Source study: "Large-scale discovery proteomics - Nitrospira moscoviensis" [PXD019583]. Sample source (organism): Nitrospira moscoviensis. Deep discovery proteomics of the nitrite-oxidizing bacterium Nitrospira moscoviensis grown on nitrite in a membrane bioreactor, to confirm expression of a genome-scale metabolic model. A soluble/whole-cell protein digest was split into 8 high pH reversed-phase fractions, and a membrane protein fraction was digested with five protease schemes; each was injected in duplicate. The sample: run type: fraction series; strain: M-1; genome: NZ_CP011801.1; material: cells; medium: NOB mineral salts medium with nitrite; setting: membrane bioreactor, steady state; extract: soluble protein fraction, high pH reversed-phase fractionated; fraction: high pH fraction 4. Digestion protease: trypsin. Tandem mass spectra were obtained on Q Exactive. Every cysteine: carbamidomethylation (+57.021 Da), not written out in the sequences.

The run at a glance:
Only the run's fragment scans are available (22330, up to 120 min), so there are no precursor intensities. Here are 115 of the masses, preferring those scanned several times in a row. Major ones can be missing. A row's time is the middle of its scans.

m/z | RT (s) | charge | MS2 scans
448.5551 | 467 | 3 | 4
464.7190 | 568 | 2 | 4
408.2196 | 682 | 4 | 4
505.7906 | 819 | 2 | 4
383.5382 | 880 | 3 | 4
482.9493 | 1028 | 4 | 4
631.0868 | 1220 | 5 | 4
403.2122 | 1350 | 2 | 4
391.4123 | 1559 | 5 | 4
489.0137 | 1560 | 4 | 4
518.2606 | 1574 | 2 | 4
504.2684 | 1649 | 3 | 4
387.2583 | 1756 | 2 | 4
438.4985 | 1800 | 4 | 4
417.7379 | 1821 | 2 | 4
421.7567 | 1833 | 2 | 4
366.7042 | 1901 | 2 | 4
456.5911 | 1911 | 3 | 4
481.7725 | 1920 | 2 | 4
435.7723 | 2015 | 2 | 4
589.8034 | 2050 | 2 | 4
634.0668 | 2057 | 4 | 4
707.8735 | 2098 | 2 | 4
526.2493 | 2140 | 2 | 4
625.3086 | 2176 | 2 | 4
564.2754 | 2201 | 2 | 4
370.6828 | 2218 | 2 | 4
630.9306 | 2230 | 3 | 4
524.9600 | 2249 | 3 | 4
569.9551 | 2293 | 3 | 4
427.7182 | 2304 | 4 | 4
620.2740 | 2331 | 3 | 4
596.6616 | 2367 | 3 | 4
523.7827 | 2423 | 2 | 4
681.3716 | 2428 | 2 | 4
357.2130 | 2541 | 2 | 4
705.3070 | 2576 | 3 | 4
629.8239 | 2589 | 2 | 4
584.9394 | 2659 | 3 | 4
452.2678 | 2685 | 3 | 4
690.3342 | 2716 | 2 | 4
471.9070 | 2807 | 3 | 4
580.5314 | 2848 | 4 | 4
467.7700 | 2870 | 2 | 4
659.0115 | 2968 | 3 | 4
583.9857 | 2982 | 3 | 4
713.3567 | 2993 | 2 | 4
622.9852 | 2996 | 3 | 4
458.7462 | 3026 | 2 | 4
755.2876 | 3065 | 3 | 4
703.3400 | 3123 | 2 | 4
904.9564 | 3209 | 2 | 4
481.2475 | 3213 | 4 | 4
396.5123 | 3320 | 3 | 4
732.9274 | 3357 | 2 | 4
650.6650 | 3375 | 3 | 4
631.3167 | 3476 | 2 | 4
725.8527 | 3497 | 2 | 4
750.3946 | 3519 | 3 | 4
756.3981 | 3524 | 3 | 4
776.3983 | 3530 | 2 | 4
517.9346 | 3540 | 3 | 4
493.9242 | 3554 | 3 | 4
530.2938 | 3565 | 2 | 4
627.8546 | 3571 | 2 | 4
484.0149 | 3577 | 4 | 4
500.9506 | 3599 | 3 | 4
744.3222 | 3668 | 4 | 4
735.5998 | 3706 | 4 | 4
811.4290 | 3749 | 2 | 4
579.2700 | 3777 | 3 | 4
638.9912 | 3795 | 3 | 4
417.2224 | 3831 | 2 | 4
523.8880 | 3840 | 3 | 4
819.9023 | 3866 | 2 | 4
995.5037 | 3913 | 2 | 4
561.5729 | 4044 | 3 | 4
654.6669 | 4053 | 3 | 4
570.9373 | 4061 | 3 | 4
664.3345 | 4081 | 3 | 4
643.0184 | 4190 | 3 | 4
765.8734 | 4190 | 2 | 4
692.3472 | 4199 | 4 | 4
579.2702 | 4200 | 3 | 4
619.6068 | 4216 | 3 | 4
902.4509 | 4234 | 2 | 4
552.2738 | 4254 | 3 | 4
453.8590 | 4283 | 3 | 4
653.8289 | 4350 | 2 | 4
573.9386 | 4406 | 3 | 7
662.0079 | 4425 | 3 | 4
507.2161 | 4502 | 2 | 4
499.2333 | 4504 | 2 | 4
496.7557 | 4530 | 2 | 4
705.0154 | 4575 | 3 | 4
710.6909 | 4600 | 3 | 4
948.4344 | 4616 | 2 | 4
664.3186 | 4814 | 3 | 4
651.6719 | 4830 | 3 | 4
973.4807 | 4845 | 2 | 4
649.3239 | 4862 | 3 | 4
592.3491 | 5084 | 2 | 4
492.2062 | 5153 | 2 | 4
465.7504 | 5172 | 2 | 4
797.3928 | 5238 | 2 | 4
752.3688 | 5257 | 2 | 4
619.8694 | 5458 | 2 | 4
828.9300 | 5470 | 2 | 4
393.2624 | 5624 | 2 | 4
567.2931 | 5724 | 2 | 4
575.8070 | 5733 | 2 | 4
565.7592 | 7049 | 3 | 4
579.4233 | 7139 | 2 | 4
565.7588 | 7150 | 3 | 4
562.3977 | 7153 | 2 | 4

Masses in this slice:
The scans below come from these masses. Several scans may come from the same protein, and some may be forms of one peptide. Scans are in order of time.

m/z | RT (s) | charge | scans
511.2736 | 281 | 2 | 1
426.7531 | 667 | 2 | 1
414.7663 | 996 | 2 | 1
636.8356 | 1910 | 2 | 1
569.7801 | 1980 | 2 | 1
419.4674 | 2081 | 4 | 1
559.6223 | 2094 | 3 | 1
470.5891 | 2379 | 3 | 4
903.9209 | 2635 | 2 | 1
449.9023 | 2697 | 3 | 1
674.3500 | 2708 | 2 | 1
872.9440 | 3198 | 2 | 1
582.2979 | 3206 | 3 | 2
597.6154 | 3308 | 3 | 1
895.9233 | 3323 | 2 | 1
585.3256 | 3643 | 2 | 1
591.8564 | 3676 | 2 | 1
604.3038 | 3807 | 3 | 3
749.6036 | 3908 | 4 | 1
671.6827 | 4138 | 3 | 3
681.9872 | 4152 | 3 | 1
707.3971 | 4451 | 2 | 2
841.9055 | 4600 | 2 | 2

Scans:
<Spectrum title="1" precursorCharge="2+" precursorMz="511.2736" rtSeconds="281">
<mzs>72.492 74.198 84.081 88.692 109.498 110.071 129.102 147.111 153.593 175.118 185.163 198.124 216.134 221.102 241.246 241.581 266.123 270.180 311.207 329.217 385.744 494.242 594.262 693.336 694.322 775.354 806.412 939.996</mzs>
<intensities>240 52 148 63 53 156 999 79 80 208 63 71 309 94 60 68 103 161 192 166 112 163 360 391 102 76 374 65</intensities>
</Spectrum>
Interpretation: SKLVATCSR - very strong
From: Nicotinate-nucleotide--dimethylbenzimidazole phosphoribosyltransferase (cobT, A0A0K2GBR3)
Assigned peaks: 84.081 = imm(K-NH3); 175.118 = y1; 198.124 = b2-H2O; 216.134 = b2; 311.207 = b3-H2O; 329.217 = b3; 594.262 = y5; 693.336 = y6; 806.412 = y7

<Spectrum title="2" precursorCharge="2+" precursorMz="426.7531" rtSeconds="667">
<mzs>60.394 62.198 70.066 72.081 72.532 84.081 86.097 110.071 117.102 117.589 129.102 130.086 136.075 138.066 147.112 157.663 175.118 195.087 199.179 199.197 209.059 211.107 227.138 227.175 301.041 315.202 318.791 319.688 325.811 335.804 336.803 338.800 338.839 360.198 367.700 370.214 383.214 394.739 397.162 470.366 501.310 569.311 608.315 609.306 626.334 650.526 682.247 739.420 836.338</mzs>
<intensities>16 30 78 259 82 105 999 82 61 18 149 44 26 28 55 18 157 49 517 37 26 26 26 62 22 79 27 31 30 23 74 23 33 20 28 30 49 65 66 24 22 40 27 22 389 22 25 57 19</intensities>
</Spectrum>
Interpretation: LIGSVAHR - strong
From: Putative Universal stress protein (NITMOv2_3831, A0A0K2GGY3)
Assigned peaks: 72.081 = imm(V); 86.097 = imm(L/I); 110.071 = imm(H); 175.118 = y1; 199.179 = a2; 227.175 = b2; 370.214 = y7²⁺; 383.214 = y3; 569.311 = y5; 609.306 = y6-NH3; 626.334 = y6; 739.420 = y7

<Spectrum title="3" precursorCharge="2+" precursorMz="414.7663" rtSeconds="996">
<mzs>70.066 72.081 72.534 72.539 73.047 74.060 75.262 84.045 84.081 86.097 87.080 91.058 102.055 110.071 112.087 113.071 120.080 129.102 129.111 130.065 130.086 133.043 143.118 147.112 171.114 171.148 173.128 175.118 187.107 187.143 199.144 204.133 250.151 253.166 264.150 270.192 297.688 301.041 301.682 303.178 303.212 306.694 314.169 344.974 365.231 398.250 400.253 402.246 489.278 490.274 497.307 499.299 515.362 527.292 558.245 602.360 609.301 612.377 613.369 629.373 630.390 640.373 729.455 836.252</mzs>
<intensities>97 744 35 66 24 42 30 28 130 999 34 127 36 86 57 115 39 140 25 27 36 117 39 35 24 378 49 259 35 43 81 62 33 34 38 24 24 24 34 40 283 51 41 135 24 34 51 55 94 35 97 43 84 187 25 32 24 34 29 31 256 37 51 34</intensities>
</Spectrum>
Interpretation: VVDVLKR - very strong
From: mannose-1-phosphate guanylyltransferase (cpsB, A0A0K2GG84)
Assigned peaks: 72.081 = imm(V); 84.081 = imm(K-NH3); 86.097 = imm(L/I); 112.087 = imm(R-NH3); 129.111 = imm(R); 171.148 = a2; 175.118 = y1; 199.144 = b2; 303.212 = y2; 306.694 = y5-H2O²⁺; 314.169 = b3; 365.231 = y6²⁺; 515.362 = y4; 612.377 = y5-H2O; 613.369 = y5-NH3; 630.390 = y5; 729.455 = y6
Probable co-eluting peptide: LRQELLADKR, charge 3, m/z 414.58; its peaks: 270.192 = b2; 398.250 = b3; 489.278 = y4; 527.292 = b4; 602.360 = y5; 640.373 = b5

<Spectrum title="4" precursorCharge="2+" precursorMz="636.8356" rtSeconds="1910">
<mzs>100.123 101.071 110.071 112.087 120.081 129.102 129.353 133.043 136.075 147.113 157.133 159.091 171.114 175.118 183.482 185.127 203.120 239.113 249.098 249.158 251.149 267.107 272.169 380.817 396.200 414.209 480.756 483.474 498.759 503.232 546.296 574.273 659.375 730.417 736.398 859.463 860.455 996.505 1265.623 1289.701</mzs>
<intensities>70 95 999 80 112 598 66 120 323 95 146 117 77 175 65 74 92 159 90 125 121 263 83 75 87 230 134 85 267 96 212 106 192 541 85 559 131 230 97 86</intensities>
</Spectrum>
Interpretation: YLHEAIGINSR - very strong
From: Pleiotropic regulatory protein (degT, A0A0K2GGR5)
Assigned peaks: 110.071 = imm(H); 112.087 = imm(R-NH3); 136.075 = imm(Y); 157.133 = AI-CO internal; 175.118 = y1; 185.127 = AI internal; 239.113 = HE-CO internal; 249.098 = HE-H2O internal; 249.158 = a2; 251.149 = LH internal; 267.107 = HE internal; 396.200 = b3-H2O; 414.209 = b3; 498.759 = y9²⁺; 546.296 = y5; 659.375 = y6; 730.417 = y7; 859.463 = y8; 996.505 = y9

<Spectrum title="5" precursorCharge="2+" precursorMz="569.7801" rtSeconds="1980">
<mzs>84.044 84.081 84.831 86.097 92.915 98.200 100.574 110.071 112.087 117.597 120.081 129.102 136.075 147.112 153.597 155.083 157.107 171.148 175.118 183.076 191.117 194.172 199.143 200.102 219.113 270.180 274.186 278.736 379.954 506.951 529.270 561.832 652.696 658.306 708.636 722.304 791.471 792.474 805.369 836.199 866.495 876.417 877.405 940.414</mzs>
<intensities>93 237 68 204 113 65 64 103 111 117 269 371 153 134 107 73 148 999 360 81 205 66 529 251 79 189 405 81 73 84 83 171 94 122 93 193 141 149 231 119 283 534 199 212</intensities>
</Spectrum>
Interpretation: VVAFEEAM[Oxidation]AR - strong
From: Pleiotropic regulatory protein (degT, A0A0K2GGR5)
Assigned peaks: 84.044 = imm(E-H2O); 112.087 = imm(R-NH3); 120.081 = imm(F); 157.107 = y1-H2O; 171.148 = a2; 175.118 = y1; 199.143 = b2; 270.180 = b3; 529.270 = y5-CH4SO; 722.304 = y6; 876.417 = y8-CH4SO; 940.414 = y8

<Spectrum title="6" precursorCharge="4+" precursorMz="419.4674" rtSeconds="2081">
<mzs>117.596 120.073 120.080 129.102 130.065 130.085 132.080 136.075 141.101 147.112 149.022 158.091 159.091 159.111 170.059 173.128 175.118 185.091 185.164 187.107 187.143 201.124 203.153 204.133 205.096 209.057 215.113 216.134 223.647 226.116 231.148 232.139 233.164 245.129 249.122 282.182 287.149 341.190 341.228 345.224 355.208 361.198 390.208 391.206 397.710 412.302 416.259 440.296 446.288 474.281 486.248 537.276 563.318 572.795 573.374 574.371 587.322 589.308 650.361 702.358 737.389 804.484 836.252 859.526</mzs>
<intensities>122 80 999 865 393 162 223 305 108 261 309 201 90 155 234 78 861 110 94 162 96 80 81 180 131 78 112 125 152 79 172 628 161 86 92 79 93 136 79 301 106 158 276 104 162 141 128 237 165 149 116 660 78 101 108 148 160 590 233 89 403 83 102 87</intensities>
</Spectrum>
Interpretation: FRGLDPSKQDDAIGR - very strong
From: Dyp-type peroxidase (NITMOv2_0083, A0A0K2G6G9)
Assigned peaks: 120.080 = imm(F); 158.091 = y1-NH3; 175.118 = y1; 215.113 = y2-NH3; 232.139 = y2; 287.149 = b2-NH3; 345.224 = y3; 361.198 = b3; 416.259 = y4; 446.288 = a4; 474.281 = b4; 486.248 = y9-H2O²⁺; 572.795 = b10²⁺; 589.308 = b5

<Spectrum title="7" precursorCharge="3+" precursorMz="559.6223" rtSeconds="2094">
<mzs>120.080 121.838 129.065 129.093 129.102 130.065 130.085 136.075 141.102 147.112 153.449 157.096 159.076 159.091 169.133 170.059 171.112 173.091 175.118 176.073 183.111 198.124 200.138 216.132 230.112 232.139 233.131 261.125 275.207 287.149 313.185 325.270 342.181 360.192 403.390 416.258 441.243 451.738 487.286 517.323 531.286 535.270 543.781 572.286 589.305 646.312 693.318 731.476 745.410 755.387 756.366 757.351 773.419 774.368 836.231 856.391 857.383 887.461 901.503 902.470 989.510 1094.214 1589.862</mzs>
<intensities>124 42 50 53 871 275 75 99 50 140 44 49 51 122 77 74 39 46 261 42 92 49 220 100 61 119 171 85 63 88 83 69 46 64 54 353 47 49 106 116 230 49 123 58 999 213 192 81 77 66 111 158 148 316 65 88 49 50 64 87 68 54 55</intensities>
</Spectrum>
Interpretation: FRGLDPSKQDDAIGR as its M+2 isotope - very strong
From: Dyp-type peroxidase (NITMOv2_0083, A0A0K2G6G9)
Assigned peaks: 120.080 = imm(F); 171.112 = GL internal; 175.118 = y1; 198.124 = SK-H2O internal; 216.132 = SK internal; 232.139 = y2; 287.149 = b2-NH3; 313.185 = PSK internal; 416.258 = y4; 441.243 = PSKQ internal; 451.738 = y8²⁺; 531.286 = y5; 535.270 = y10-NH3²⁺; 543.781 = y10²⁺; 572.286 = b5-NH3; 589.305 = b5; 646.312 = y6; 755.387 = b7-H2O; 756.366 = b7-NH3; 757.351 = y7-NH3; 774.368 = y7; 901.503 = b8; 902.470 = y8; 989.510 = y9

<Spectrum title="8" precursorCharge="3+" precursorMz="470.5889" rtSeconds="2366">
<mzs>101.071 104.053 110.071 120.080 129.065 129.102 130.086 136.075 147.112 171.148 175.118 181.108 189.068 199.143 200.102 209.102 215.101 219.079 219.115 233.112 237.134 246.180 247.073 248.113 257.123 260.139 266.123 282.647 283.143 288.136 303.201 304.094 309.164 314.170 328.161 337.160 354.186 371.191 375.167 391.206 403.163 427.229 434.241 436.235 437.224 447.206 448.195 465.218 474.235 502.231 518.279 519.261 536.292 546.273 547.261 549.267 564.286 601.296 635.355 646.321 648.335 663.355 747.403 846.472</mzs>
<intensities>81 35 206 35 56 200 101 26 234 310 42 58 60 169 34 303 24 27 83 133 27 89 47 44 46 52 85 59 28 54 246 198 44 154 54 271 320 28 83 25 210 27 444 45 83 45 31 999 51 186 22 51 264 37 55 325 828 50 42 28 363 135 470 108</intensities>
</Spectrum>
Interpretation: HAGAQVVVVDMGVK - very strong
From: Nicotinate-nucleotide--dimethylbenzimidazole phosphoribosyltransferase (cobT, A0A0K2GBR3)
Assigned peaks: 101.071 = imm(Q); 104.053 = imm(M); 110.071 = imm(H); 129.065 = AG internal; 129.102 = y1-H2O; 130.086 = y1-NH3; 147.112 = y1; 171.148 = VV-CO internal; 181.108 = a2; 189.068 = MG internal; 199.143 = VV internal; 200.102 = AQ internal; 209.102 = b2; 215.101 = VD internal; 219.079 = DM-CO internal; 233.112 = b5²⁺; 246.180 = y2; 247.073 = DM internal; 248.113 = b3-H2O; 257.123 = GAQ internal; 266.123 = b3; 282.647 = b6²⁺; 288.136 = MGV internal; 303.201 = y3; 304.094 = DMG internal; 309.164 = a4; 314.170 = VVD internal; 328.161 = AGAQ internal; 337.160 = b4; 403.163 = VDMG internal; 434.241 = y4; 437.224 = a5; 447.206 = b5-H2O; 448.195 = b5-NH3; 465.218 = b5; 536.292 = a6; 546.273 = b6-H2O; 547.261 = b6-NH3; 549.267 = y5; 564.286 = b6; 635.355 = a7; 646.321 = b7-NH3; 648.335 = y6; 663.355 = b7; 747.403 = y7; 846.472 = y8

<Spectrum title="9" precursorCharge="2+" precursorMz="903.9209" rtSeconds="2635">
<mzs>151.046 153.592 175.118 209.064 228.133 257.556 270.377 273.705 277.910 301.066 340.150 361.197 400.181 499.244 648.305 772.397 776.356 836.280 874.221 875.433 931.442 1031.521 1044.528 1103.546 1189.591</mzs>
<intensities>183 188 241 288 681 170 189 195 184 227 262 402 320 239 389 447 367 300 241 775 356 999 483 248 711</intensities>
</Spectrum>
Interpretation: VQENM[Oxidation]SAGVVQGTEWR - very strong
From: NADH-quinone oxidoreductase subunit C (nuoC, A0A0K2G6P8)
Assigned peaks: 175.118 = y1; 228.133 = b2; 340.150 = b3-NH3; 361.197 = y2; 648.305 = y5; 776.356 = y6; 875.433 = y7; 1031.521 = y9; 1189.591 = y11

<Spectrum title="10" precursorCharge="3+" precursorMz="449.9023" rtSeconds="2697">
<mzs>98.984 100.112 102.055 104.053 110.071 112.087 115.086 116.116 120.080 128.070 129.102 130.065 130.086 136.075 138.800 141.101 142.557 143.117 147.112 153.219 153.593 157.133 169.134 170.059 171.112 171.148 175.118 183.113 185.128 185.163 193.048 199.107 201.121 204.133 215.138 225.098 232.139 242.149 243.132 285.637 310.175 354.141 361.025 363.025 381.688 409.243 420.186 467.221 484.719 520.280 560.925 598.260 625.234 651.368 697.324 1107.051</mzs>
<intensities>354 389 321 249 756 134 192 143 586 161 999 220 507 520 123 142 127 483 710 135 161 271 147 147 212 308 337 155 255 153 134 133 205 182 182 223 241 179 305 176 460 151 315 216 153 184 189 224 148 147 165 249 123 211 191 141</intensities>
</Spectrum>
Interpretation: LSHEMVLEVYK - very strong
From: Ribosomal protein S23 (NITMOv2_3481, A0A0K2GFZ1)
Assigned peaks: 102.055 = imm(E); 104.053 = imm(M); 110.071 = imm(H); 129.102 = y1-H2O; 130.086 = y1-NH3; 136.075 = imm(Y); 147.112 = y1; 183.113 = b2-H2O; 201.121 = b2; 310.175 = y2; 409.243 = y3; 467.221 = b4; 520.280 = y4-H2O; 598.260 = b5; 651.368 = y5; 697.324 = b6

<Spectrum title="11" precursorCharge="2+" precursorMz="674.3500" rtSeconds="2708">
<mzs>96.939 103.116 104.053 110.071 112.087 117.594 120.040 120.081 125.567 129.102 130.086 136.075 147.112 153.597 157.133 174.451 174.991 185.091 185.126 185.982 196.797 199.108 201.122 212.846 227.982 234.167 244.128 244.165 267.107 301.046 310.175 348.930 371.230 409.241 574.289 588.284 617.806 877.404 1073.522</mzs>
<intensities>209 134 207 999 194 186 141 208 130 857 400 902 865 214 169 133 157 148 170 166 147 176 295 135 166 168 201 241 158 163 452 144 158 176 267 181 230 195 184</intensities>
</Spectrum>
The same neutral mass as scan 10, in a different charge state and at about the same time. The peaks in common include scan 10's b2, y1, y2 and y3.
Interpretation: LSHEMVLEVYK - very strong
From: Ribosomal protein S23 (NITMOv2_3481, A0A0K2GFZ1)
Assigned peaks: 104.053 = imm(M); 110.071 = imm(H); 129.102 = y1-H2O; 130.086 = y1-NH3; 136.075 = imm(Y); 147.112 = y1; 201.122 = b2; 267.107 = HE internal; 310.175 = y2; 409.241 = y3; 574.289 = y9²⁺; 617.806 = y10²⁺

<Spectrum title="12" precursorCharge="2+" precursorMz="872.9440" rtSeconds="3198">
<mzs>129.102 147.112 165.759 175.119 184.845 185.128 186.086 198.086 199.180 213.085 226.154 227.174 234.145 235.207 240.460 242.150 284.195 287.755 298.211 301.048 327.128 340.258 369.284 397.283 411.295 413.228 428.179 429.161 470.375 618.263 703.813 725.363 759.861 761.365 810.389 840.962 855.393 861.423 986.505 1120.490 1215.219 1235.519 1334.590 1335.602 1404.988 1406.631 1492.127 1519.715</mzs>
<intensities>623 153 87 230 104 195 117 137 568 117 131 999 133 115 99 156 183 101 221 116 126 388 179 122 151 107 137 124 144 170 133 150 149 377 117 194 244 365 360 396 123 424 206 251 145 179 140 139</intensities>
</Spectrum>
Interpretation: ILLAVDGSDHSYEAVR - strong
From: Putative Universal stress protein (NITMOv2_3831, A0A0K2GGY3)
Assigned peaks: 175.119 = y1; 199.180 = a2; 227.174 = b2; 284.195 = LAV internal; 298.211 = LLA internal; 340.258 = b3; 411.295 = b4; 618.263 = y11²⁺; 759.861 = y14²⁺; 861.423 = y7; 1120.490 = y10; 1235.519 = y11; 1334.590 = y12; 1335.602 = y12 13C

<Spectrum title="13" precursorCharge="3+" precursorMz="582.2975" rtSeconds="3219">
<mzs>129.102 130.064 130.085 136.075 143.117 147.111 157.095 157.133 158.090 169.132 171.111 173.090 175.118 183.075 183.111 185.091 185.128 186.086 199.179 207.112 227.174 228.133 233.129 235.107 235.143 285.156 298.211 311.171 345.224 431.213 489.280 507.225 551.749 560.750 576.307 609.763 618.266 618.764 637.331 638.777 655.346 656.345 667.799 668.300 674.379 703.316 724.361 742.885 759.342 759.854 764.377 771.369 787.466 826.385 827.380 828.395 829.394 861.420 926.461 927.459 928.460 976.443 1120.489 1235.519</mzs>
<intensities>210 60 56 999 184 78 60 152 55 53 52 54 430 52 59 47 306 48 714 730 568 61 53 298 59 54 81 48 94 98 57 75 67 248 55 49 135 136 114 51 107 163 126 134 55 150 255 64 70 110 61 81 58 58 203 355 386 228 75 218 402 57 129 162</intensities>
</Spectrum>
Same neutral mass as scan 12, at another charge and at about the same time. Shared peaks include scan 12's b2, y1, y7, y10, y11, y11²⁺ and y14²⁺.
Interpretation: ILLAVDGSDHSYEAVR - very strong
From: Putative Universal stress protein (NITMOv2_3831, A0A0K2GGY3)
Assigned peaks: 136.075 = imm(Y); 143.117 = AV-CO internal; 157.133 = LA-CO internal; 158.090 = y1-NH3; 171.111 = AV internal; 175.118 = y1; 185.128 = LA internal; 199.179 = a2; 227.174 = b2; 298.211 = LLA internal; 345.224 = y3; 431.213 = y7²⁺; 551.749 = y10-H2O²⁺; 560.750 = y10²⁺; 609.763 = y11-NH3²⁺; 618.266 = y11²⁺; 618.764 = y11²⁺ 13C; 637.331 = y5; 667.799 = y12²⁺; 668.300 = y12²⁺ 13C; 703.316 = y13²⁺; 724.361 = y6; 759.854 = y14²⁺; 861.420 = y7; 976.443 = y8; 1120.489 = y10; 1235.519 = y11

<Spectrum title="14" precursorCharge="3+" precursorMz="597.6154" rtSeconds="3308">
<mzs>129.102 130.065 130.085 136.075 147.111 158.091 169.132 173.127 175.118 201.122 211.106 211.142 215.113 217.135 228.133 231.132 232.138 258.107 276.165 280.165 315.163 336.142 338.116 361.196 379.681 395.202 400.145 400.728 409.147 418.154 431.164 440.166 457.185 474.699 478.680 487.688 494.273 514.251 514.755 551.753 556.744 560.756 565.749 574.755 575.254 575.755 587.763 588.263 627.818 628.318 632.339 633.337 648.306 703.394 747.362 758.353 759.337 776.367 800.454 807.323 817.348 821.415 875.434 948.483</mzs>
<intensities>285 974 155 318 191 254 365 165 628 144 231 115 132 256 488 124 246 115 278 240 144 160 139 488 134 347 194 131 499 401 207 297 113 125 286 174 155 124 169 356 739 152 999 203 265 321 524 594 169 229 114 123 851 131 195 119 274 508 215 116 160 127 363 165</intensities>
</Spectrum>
Against scan 9, the neutral mass is about 16.00 Da lighter. Recurring here: scan 9's b2, y1, y2, y5, y6 and y7.
Interpretation: VQENMSAGVVQGTEWR - strong
From: NADH-quinone oxidoreductase subunit C (nuoC, A0A0K2G6P8)
Assigned peaks: 158.091 = y1-NH3; 175.118 = y1; 211.106 = b2-NH3; 228.133 = b2; 315.163 = SAGV internal; 361.196 = y2; 379.681 = y6-H2O²⁺; 648.306 = y5; 758.353 = y6-H2O; 759.337 = y6-NH3; 776.367 = y6; 817.348 = b8; 875.434 = y7

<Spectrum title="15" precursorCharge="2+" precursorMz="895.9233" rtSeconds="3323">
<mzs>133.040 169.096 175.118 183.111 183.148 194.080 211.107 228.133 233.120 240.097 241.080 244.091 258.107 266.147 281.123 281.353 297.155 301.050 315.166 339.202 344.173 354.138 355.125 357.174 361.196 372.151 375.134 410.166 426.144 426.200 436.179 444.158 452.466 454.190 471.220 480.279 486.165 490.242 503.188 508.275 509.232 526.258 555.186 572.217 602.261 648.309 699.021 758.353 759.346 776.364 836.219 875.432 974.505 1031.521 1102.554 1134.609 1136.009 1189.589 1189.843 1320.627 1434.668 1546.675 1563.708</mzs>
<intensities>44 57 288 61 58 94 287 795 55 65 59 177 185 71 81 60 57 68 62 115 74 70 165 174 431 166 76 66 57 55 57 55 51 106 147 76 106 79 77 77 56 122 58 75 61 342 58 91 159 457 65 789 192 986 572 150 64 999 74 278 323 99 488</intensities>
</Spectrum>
Same neutral mass as scan 14, at another charge and at about the same time. The peaks in common include that scan's b2, y1, y2, y5, y6 and y7.
Interpretation: VQENMSAGVVQGTEWR - very strong
From: NADH-quinone oxidoreductase subunit C (nuoC, A0A0K2G6P8)
Assigned peaks: 175.118 = y1; 211.107 = b2-NH3; 228.133 = b2; 240.097 = QE-H2O internal; 244.091 = EN internal; 258.107 = QE internal; 315.166 = SAGV internal; 344.173 = y2-NH3; 354.138 = QEN-H2O internal; 357.174 = b3; 361.196 = y2; 372.151 = QEN internal; 375.134 = ENM internal; 454.190 = b4-NH3; 471.220 = b4; 490.242 = y3; 503.188 = QENM internal; 602.261 = b5; 648.309 = y5; 758.353 = y6-H2O; 759.346 = y6-NH3; 776.364 = y6; 875.432 = y7; 974.505 = y8; 1031.521 = y9; 1102.554 = y10; 1189.589 = y11; 1320.627 = y12; 1434.668 = y13; 1546.675 = y14-NH3; 1563.708 = y14

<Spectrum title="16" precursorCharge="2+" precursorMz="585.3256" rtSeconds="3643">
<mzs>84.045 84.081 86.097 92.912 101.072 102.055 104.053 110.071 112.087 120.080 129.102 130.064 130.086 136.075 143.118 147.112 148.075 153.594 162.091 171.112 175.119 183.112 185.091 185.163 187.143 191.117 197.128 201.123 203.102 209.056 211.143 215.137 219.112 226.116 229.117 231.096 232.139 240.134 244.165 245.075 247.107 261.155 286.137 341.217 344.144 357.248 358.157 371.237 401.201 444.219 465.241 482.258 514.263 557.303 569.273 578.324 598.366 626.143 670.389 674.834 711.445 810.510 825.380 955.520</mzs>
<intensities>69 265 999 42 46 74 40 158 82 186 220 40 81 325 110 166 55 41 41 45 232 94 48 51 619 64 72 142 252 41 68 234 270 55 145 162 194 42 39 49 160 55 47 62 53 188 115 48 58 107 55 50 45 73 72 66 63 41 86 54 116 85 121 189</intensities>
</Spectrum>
Interpretation: TIADVILPDGR - very strong
From: Putative Micrococcal nuclease-like nuclease (NITMOv2_1938, A0A0K2GCN5)
Assigned peaks: 86.097 = imm(L/I); 112.087 = imm(R-NH3); 175.119 = y1; 187.143 = a2; 197.128 = b2-H2O; 215.137 = b2; 232.139 = y2; 286.137 = ADV internal; 401.201 = b4; 444.219 = y4; 482.258 = b5-H2O; 557.303 = y5; 670.389 = y6; 955.520 = y9

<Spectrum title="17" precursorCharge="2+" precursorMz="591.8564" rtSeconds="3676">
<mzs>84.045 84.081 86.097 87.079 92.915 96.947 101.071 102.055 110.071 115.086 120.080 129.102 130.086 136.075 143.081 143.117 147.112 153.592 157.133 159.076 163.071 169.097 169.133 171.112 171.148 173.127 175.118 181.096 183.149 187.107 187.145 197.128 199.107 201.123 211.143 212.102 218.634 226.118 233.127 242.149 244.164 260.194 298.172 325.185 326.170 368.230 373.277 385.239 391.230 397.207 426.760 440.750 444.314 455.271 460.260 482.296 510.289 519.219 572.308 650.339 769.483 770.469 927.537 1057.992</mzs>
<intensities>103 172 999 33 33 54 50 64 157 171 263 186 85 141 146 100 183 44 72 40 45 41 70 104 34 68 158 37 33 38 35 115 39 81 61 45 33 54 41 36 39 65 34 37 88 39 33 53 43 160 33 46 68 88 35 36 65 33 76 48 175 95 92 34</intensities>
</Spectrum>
Interpretation: AALGTPVEAILK - very strong
From: Putative Universal stress protein (NITMOv2_3831, A0A0K2GGY3)
Assigned peaks: 84.045 = imm(E-H2O); 84.081 = imm(K-NH3); 86.097 = imm(L/I); 102.055 = imm(E); 115.086 = a2; 129.102 = y1-H2O; 130.086 = y1-NH3; 143.081 = b2; 147.112 = y1; 242.149 = ALG internal; 260.194 = y2; 298.172 = TPV internal; 326.170 = PVE internal; 373.277 = y3; 385.239 = y7²⁺; 397.207 = PVEA internal; 426.760 = y8-H2O²⁺; 444.314 = y4; 455.271 = y9-H2O²⁺; 510.289 = PVEAI internal; 769.483 = y7; 927.537 = y9

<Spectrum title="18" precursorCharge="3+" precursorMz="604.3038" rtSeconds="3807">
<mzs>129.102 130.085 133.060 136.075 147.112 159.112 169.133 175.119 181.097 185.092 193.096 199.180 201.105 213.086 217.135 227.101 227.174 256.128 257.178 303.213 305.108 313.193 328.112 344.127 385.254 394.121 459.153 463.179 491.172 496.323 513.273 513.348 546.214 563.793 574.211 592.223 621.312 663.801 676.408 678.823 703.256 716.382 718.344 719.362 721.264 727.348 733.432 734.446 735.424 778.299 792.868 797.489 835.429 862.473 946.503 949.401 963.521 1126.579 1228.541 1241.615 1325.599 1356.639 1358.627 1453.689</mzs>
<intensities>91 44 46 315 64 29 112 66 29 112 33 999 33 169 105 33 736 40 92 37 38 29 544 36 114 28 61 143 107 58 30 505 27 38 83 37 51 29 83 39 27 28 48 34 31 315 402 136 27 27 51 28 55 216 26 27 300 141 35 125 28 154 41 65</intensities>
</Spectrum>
Interpretation: ILMPDDYTEGYPLRK - very strong
From: NADH-quinone oxidoreductase subunit C (nuoC, A0A0K2G6P8)
Assigned peaks: 129.102 = y1-H2O; 130.085 = y1-NH3; 136.075 = imm(Y); 147.112 = y1; 185.092 = PD-CO internal; 199.180 = a2; 213.086 = PD internal; 227.174 = b2; 257.178 = y4²⁺; 303.213 = y2; 328.112 = PDD internal; 344.127 = MPD internal; 394.121 = DDY internal; 459.153 = MPDD internal; 491.172 = PDDY internal; 496.323 = y4-NH3; 513.348 = y4; 563.793 = y9²⁺; 592.223 = PDDYT internal; 621.312 = y10²⁺; 676.408 = y5; 678.823 = y11²⁺; 718.344 = y12-H2O²⁺; 721.264 = PDDYTE internal; 727.348 = y12²⁺; 733.432 = y6; 792.868 = y13²⁺; 862.473 = y7; 946.503 = y8-NH3; 963.521 = y8; 1126.579 = y9; 1241.615 = y10; 1356.639 = y11; 1453.689 = y12

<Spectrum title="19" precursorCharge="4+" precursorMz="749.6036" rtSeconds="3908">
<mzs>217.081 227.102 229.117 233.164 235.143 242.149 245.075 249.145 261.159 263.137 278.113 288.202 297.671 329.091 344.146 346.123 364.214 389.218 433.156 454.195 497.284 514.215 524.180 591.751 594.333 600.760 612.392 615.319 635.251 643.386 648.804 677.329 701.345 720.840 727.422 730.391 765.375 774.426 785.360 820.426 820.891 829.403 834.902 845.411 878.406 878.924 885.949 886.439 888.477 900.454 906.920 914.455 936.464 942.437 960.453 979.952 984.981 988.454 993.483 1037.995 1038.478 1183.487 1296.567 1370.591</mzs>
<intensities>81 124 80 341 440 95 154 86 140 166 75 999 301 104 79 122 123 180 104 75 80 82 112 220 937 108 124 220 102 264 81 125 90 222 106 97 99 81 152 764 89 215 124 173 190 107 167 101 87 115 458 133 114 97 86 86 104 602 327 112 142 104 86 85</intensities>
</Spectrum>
Interpretation: FLQVSTDEVYGSVESGHSTEDDRLAPR as its M+1 isotope - strong
From: dTDP-glucose 4,6-dehydratase (rmlB, A0A0K2GGY4)
Assigned peaks: 233.164 = a2; 261.159 = b2; 344.146 = DEV internal; 346.123 = TDE internal; 364.214 = y6²⁺; 389.218 = b3; 433.156 = STDE internal; 612.392 = y5; 677.329 = y12²⁺; 720.840 = y13²⁺; 727.422 = y6; 785.360 = y14²⁺; 834.902 = y15²⁺; 878.406 = y16²⁺; 906.920 = y17²⁺; 979.952 = y18-NH3²⁺; 988.454 = y18²⁺; 1037.995 = y19²⁺; 1183.487 = b22-NH3²⁺

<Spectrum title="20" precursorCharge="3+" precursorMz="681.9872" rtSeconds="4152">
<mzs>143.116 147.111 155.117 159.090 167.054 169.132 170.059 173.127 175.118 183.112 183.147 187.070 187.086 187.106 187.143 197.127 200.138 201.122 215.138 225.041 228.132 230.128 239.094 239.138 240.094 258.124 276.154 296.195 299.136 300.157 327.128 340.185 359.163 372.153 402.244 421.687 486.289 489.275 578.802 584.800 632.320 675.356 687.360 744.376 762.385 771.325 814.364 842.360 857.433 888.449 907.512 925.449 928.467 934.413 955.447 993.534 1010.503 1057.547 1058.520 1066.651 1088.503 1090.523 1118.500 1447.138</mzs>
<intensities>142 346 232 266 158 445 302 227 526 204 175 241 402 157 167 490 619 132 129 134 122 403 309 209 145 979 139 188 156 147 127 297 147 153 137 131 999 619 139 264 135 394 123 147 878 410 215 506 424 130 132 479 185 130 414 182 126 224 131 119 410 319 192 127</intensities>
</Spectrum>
Interpretation: SRDPEGEALYYSWSQVR as its M+1 isotope - very strong
From: PKD/Chitinase domain-containing protein (NITMOv2_3663, A0A0K2GGH1)
Assigned peaks: 159.090 = imm(W); 175.118 = y1; 359.163 = b3; 402.244 = y3; 421.687 = b8²⁺; 489.275 = y4; 675.356 = y5; 744.376 = y6-H2O; 762.385 = y6; 771.325 = b7; 814.364 = a8; 842.360 = b8; 925.449 = y7; 955.447 = b9; 1088.503 = y8; 1118.500 = b10

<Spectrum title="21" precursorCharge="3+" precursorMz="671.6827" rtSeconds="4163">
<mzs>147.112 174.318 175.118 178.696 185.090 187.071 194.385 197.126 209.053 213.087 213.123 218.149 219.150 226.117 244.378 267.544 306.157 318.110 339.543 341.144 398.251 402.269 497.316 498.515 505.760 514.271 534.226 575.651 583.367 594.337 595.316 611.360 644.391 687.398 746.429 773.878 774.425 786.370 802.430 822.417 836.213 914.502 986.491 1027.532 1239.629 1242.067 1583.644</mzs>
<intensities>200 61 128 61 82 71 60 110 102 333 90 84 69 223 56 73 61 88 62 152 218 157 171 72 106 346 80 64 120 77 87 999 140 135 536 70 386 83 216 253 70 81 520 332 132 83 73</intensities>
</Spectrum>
Interpretation: RGIAVNYPDPQDGLDALAK - very strong
From: Nicotinate-nucleotide--dimethylbenzimidazole phosphoribosyltransferase (cobT, A0A0K2GBR3)
Assigned peaks: 147.112 = y1; 185.090 = PD-CO internal; 187.071 = DA internal; 213.087 = PD internal; 218.149 = y2; 226.117 = PQ internal; 341.144 = DPQ internal; 398.251 = b4; 402.269 = y4; 497.316 = b5; 505.760 = y10-NH3²⁺; 514.271 = y10²⁺; 583.367 = a6; 594.337 = b6-NH3; 611.360 = b6; 687.398 = y7; 746.429 = a7; 774.425 = b7; 802.430 = y8; 986.491 = b9; 1027.532 = y10; 1239.629 = y12

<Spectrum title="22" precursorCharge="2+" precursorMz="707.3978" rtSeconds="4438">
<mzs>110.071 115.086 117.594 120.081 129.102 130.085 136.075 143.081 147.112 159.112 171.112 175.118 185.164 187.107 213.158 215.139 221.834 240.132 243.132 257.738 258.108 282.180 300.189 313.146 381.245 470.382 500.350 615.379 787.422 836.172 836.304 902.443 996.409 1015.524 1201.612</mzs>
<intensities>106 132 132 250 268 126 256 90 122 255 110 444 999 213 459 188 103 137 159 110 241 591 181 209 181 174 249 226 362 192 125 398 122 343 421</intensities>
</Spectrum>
Interpretation: VISVIDGDDLIVR - very strong
From: Putative Micrococcal nuclease-like nuclease (NITMOv2_1938, A0A0K2GCN5)
Assigned peaks: 159.112 = SV-CO internal; 175.118 = y1; 185.164 = a2; 187.107 = SV internal; 213.158 = b2; 282.180 = b3-H2O; 300.189 = b3; 381.245 = b4-H2O; 500.350 = y4; 615.379 = y5; 787.422 = y7; 902.443 = y8; 1015.524 = y9; 1201.612 = y11

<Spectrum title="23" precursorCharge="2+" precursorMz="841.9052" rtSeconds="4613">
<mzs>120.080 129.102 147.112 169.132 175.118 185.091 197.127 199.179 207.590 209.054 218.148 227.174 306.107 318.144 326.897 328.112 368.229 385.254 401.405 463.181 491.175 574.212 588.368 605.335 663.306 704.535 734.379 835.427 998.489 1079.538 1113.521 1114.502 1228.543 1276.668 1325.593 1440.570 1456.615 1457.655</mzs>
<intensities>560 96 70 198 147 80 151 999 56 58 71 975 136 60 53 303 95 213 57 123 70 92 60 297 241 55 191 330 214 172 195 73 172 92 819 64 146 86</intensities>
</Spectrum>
Compared with scan 18, the neutral mass is about 128.09 Da lighter. Shared peaks include that scan's b2. Shifted by that mass: scan 18's y2 to 175.118 (y1 here), y4 to 385.254 (y3 here), y6 to 605.335 (y5 here), y7 to 734.379 (y6 here), y8 to 835.427 (y7 here).
Interpretation: ILMPDDYTEGYPLR - very strong
From: NADH-quinone oxidoreductase subunit C (nuoC, A0A0K2G6P8)
Assigned peaks: 175.118 = y1; 199.179 = a2; 227.174 = b2; 318.144 = GYP internal; 328.112 = PDD internal; 368.229 = y3-NH3; 385.254 = y3; 491.175 = PDDY internal; 605.335 = y5; 663.306 = y11²⁺; 734.379 = y6; 835.427 = y7; 998.489 = y8; 1113.521 = y9; 1228.543 = y10; 1325.593 = y11

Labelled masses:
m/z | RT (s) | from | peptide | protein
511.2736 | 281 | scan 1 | SKLVATCSR | cobT
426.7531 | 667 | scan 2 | LIGSVAHR | Putative Universal stress protein (A0A0K2GGY3)
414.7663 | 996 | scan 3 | VVDVLKR | cpsB
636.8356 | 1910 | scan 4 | YLHEAIGINSR | degT
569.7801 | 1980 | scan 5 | VVAFEEAM[Oxidation]AR | degT
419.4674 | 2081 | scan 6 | FRGLDPSKQDDAIGR | Dyp-type peroxidase (A0A0K2G6G9)
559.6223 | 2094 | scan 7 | FRGLDPSKQDDAIGR as its M+2 isotope | Dyp-type peroxidase (A0A0K2G6G9)
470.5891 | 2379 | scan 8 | HAGAQVVVVDMGVK | cobT
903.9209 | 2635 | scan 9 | VQENM[Oxidation]SAGVVQGTEWR | nuoC
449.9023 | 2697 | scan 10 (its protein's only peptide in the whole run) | LSHEMVLEVYK | Ribosomal protein S23 (A0A0K2GFZ1) (rests on one peptide)
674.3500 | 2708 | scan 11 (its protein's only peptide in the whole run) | LSHEMVLEVYK | Ribosomal protein S23 (A0A0K2GFZ1) (rests on one peptide)
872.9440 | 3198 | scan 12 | ILLAVDGSDHSYEAVR | Putative Universal stress protein (A0A0K2GGY3)
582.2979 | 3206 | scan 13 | ILLAVDGSDHSYEAVR | Putative Universal stress protein (A0A0K2GGY3)
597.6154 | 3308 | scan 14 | VQENMSAGVVQGTEWR | nuoC
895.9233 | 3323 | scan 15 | VQENMSAGVVQGTEWR | nuoC
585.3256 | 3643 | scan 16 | TIADVILPDGR | Putative Micrococcal nuclease-like nuclease (A0A0K2GCN5)
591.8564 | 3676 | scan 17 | AALGTPVEAILK | Putative Universal stress protein (A0A0K2GGY3)
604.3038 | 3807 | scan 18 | ILMPDDYTEGYPLRK | nuoC
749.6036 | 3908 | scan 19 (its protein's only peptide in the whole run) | FLQVSTDEVYGSVESGHSTEDDRLAPR as its M+1 isotope | rmlB (rests on one peptide)
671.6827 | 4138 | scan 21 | RGIAVNYPDPQDGLDALAK | cobT
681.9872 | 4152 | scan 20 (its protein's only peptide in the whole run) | SRDPEGEALYYSWSQVR as its M+1 isotope | PKD/Chitinase domain-containing protein (A0A0K2GGH1) (rests on one peptide)
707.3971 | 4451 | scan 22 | VISVIDGDDLIVR | Putative Micrococcal nuclease-like nuclease (A0A0K2GCN5)
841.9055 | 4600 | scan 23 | ILMPDDYTEGYPLR | nuoC

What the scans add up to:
- Scans 1, 8 and 21: 3 peptides of Nicotinate-nucleotide--dimethylbenzimidazole phosphoribosyltransferase (cobT, A0A0K2GBR3). These scans cover residues 2-10, 104-117 and 220-238 of its 352 residues.
- Scans 2, 12, 13 and 17: 3 peptides of Putative Universal stress protein (NITMOv2_3831, A0A0K2GGY3). These scans cover residues 3-18, 122-129 and 232-243 of its 287 residues.
- Scans 4 and 5: 2 peptides of Pleiotropic regulatory protein (degT, A0A0K2GGR5). These scans cover residues 38-47 and 220-230 of its 372 residues.
- Scans 9, 14, 15, 18 and 23: 3 peptides of NADH-quinone oxidoreductase subunit C (nuoC, A0A0K2G6P8). These scans cover residues 8-23 and 130-144 of its 165 residues.
- Scans 16 and 22: 2 peptides of Putative Micrococcal nuclease-like nuclease (NITMOv2_1938, A0A0K2GCN5). These scans cover residues 31-43 and 95-105 of its 248 residues.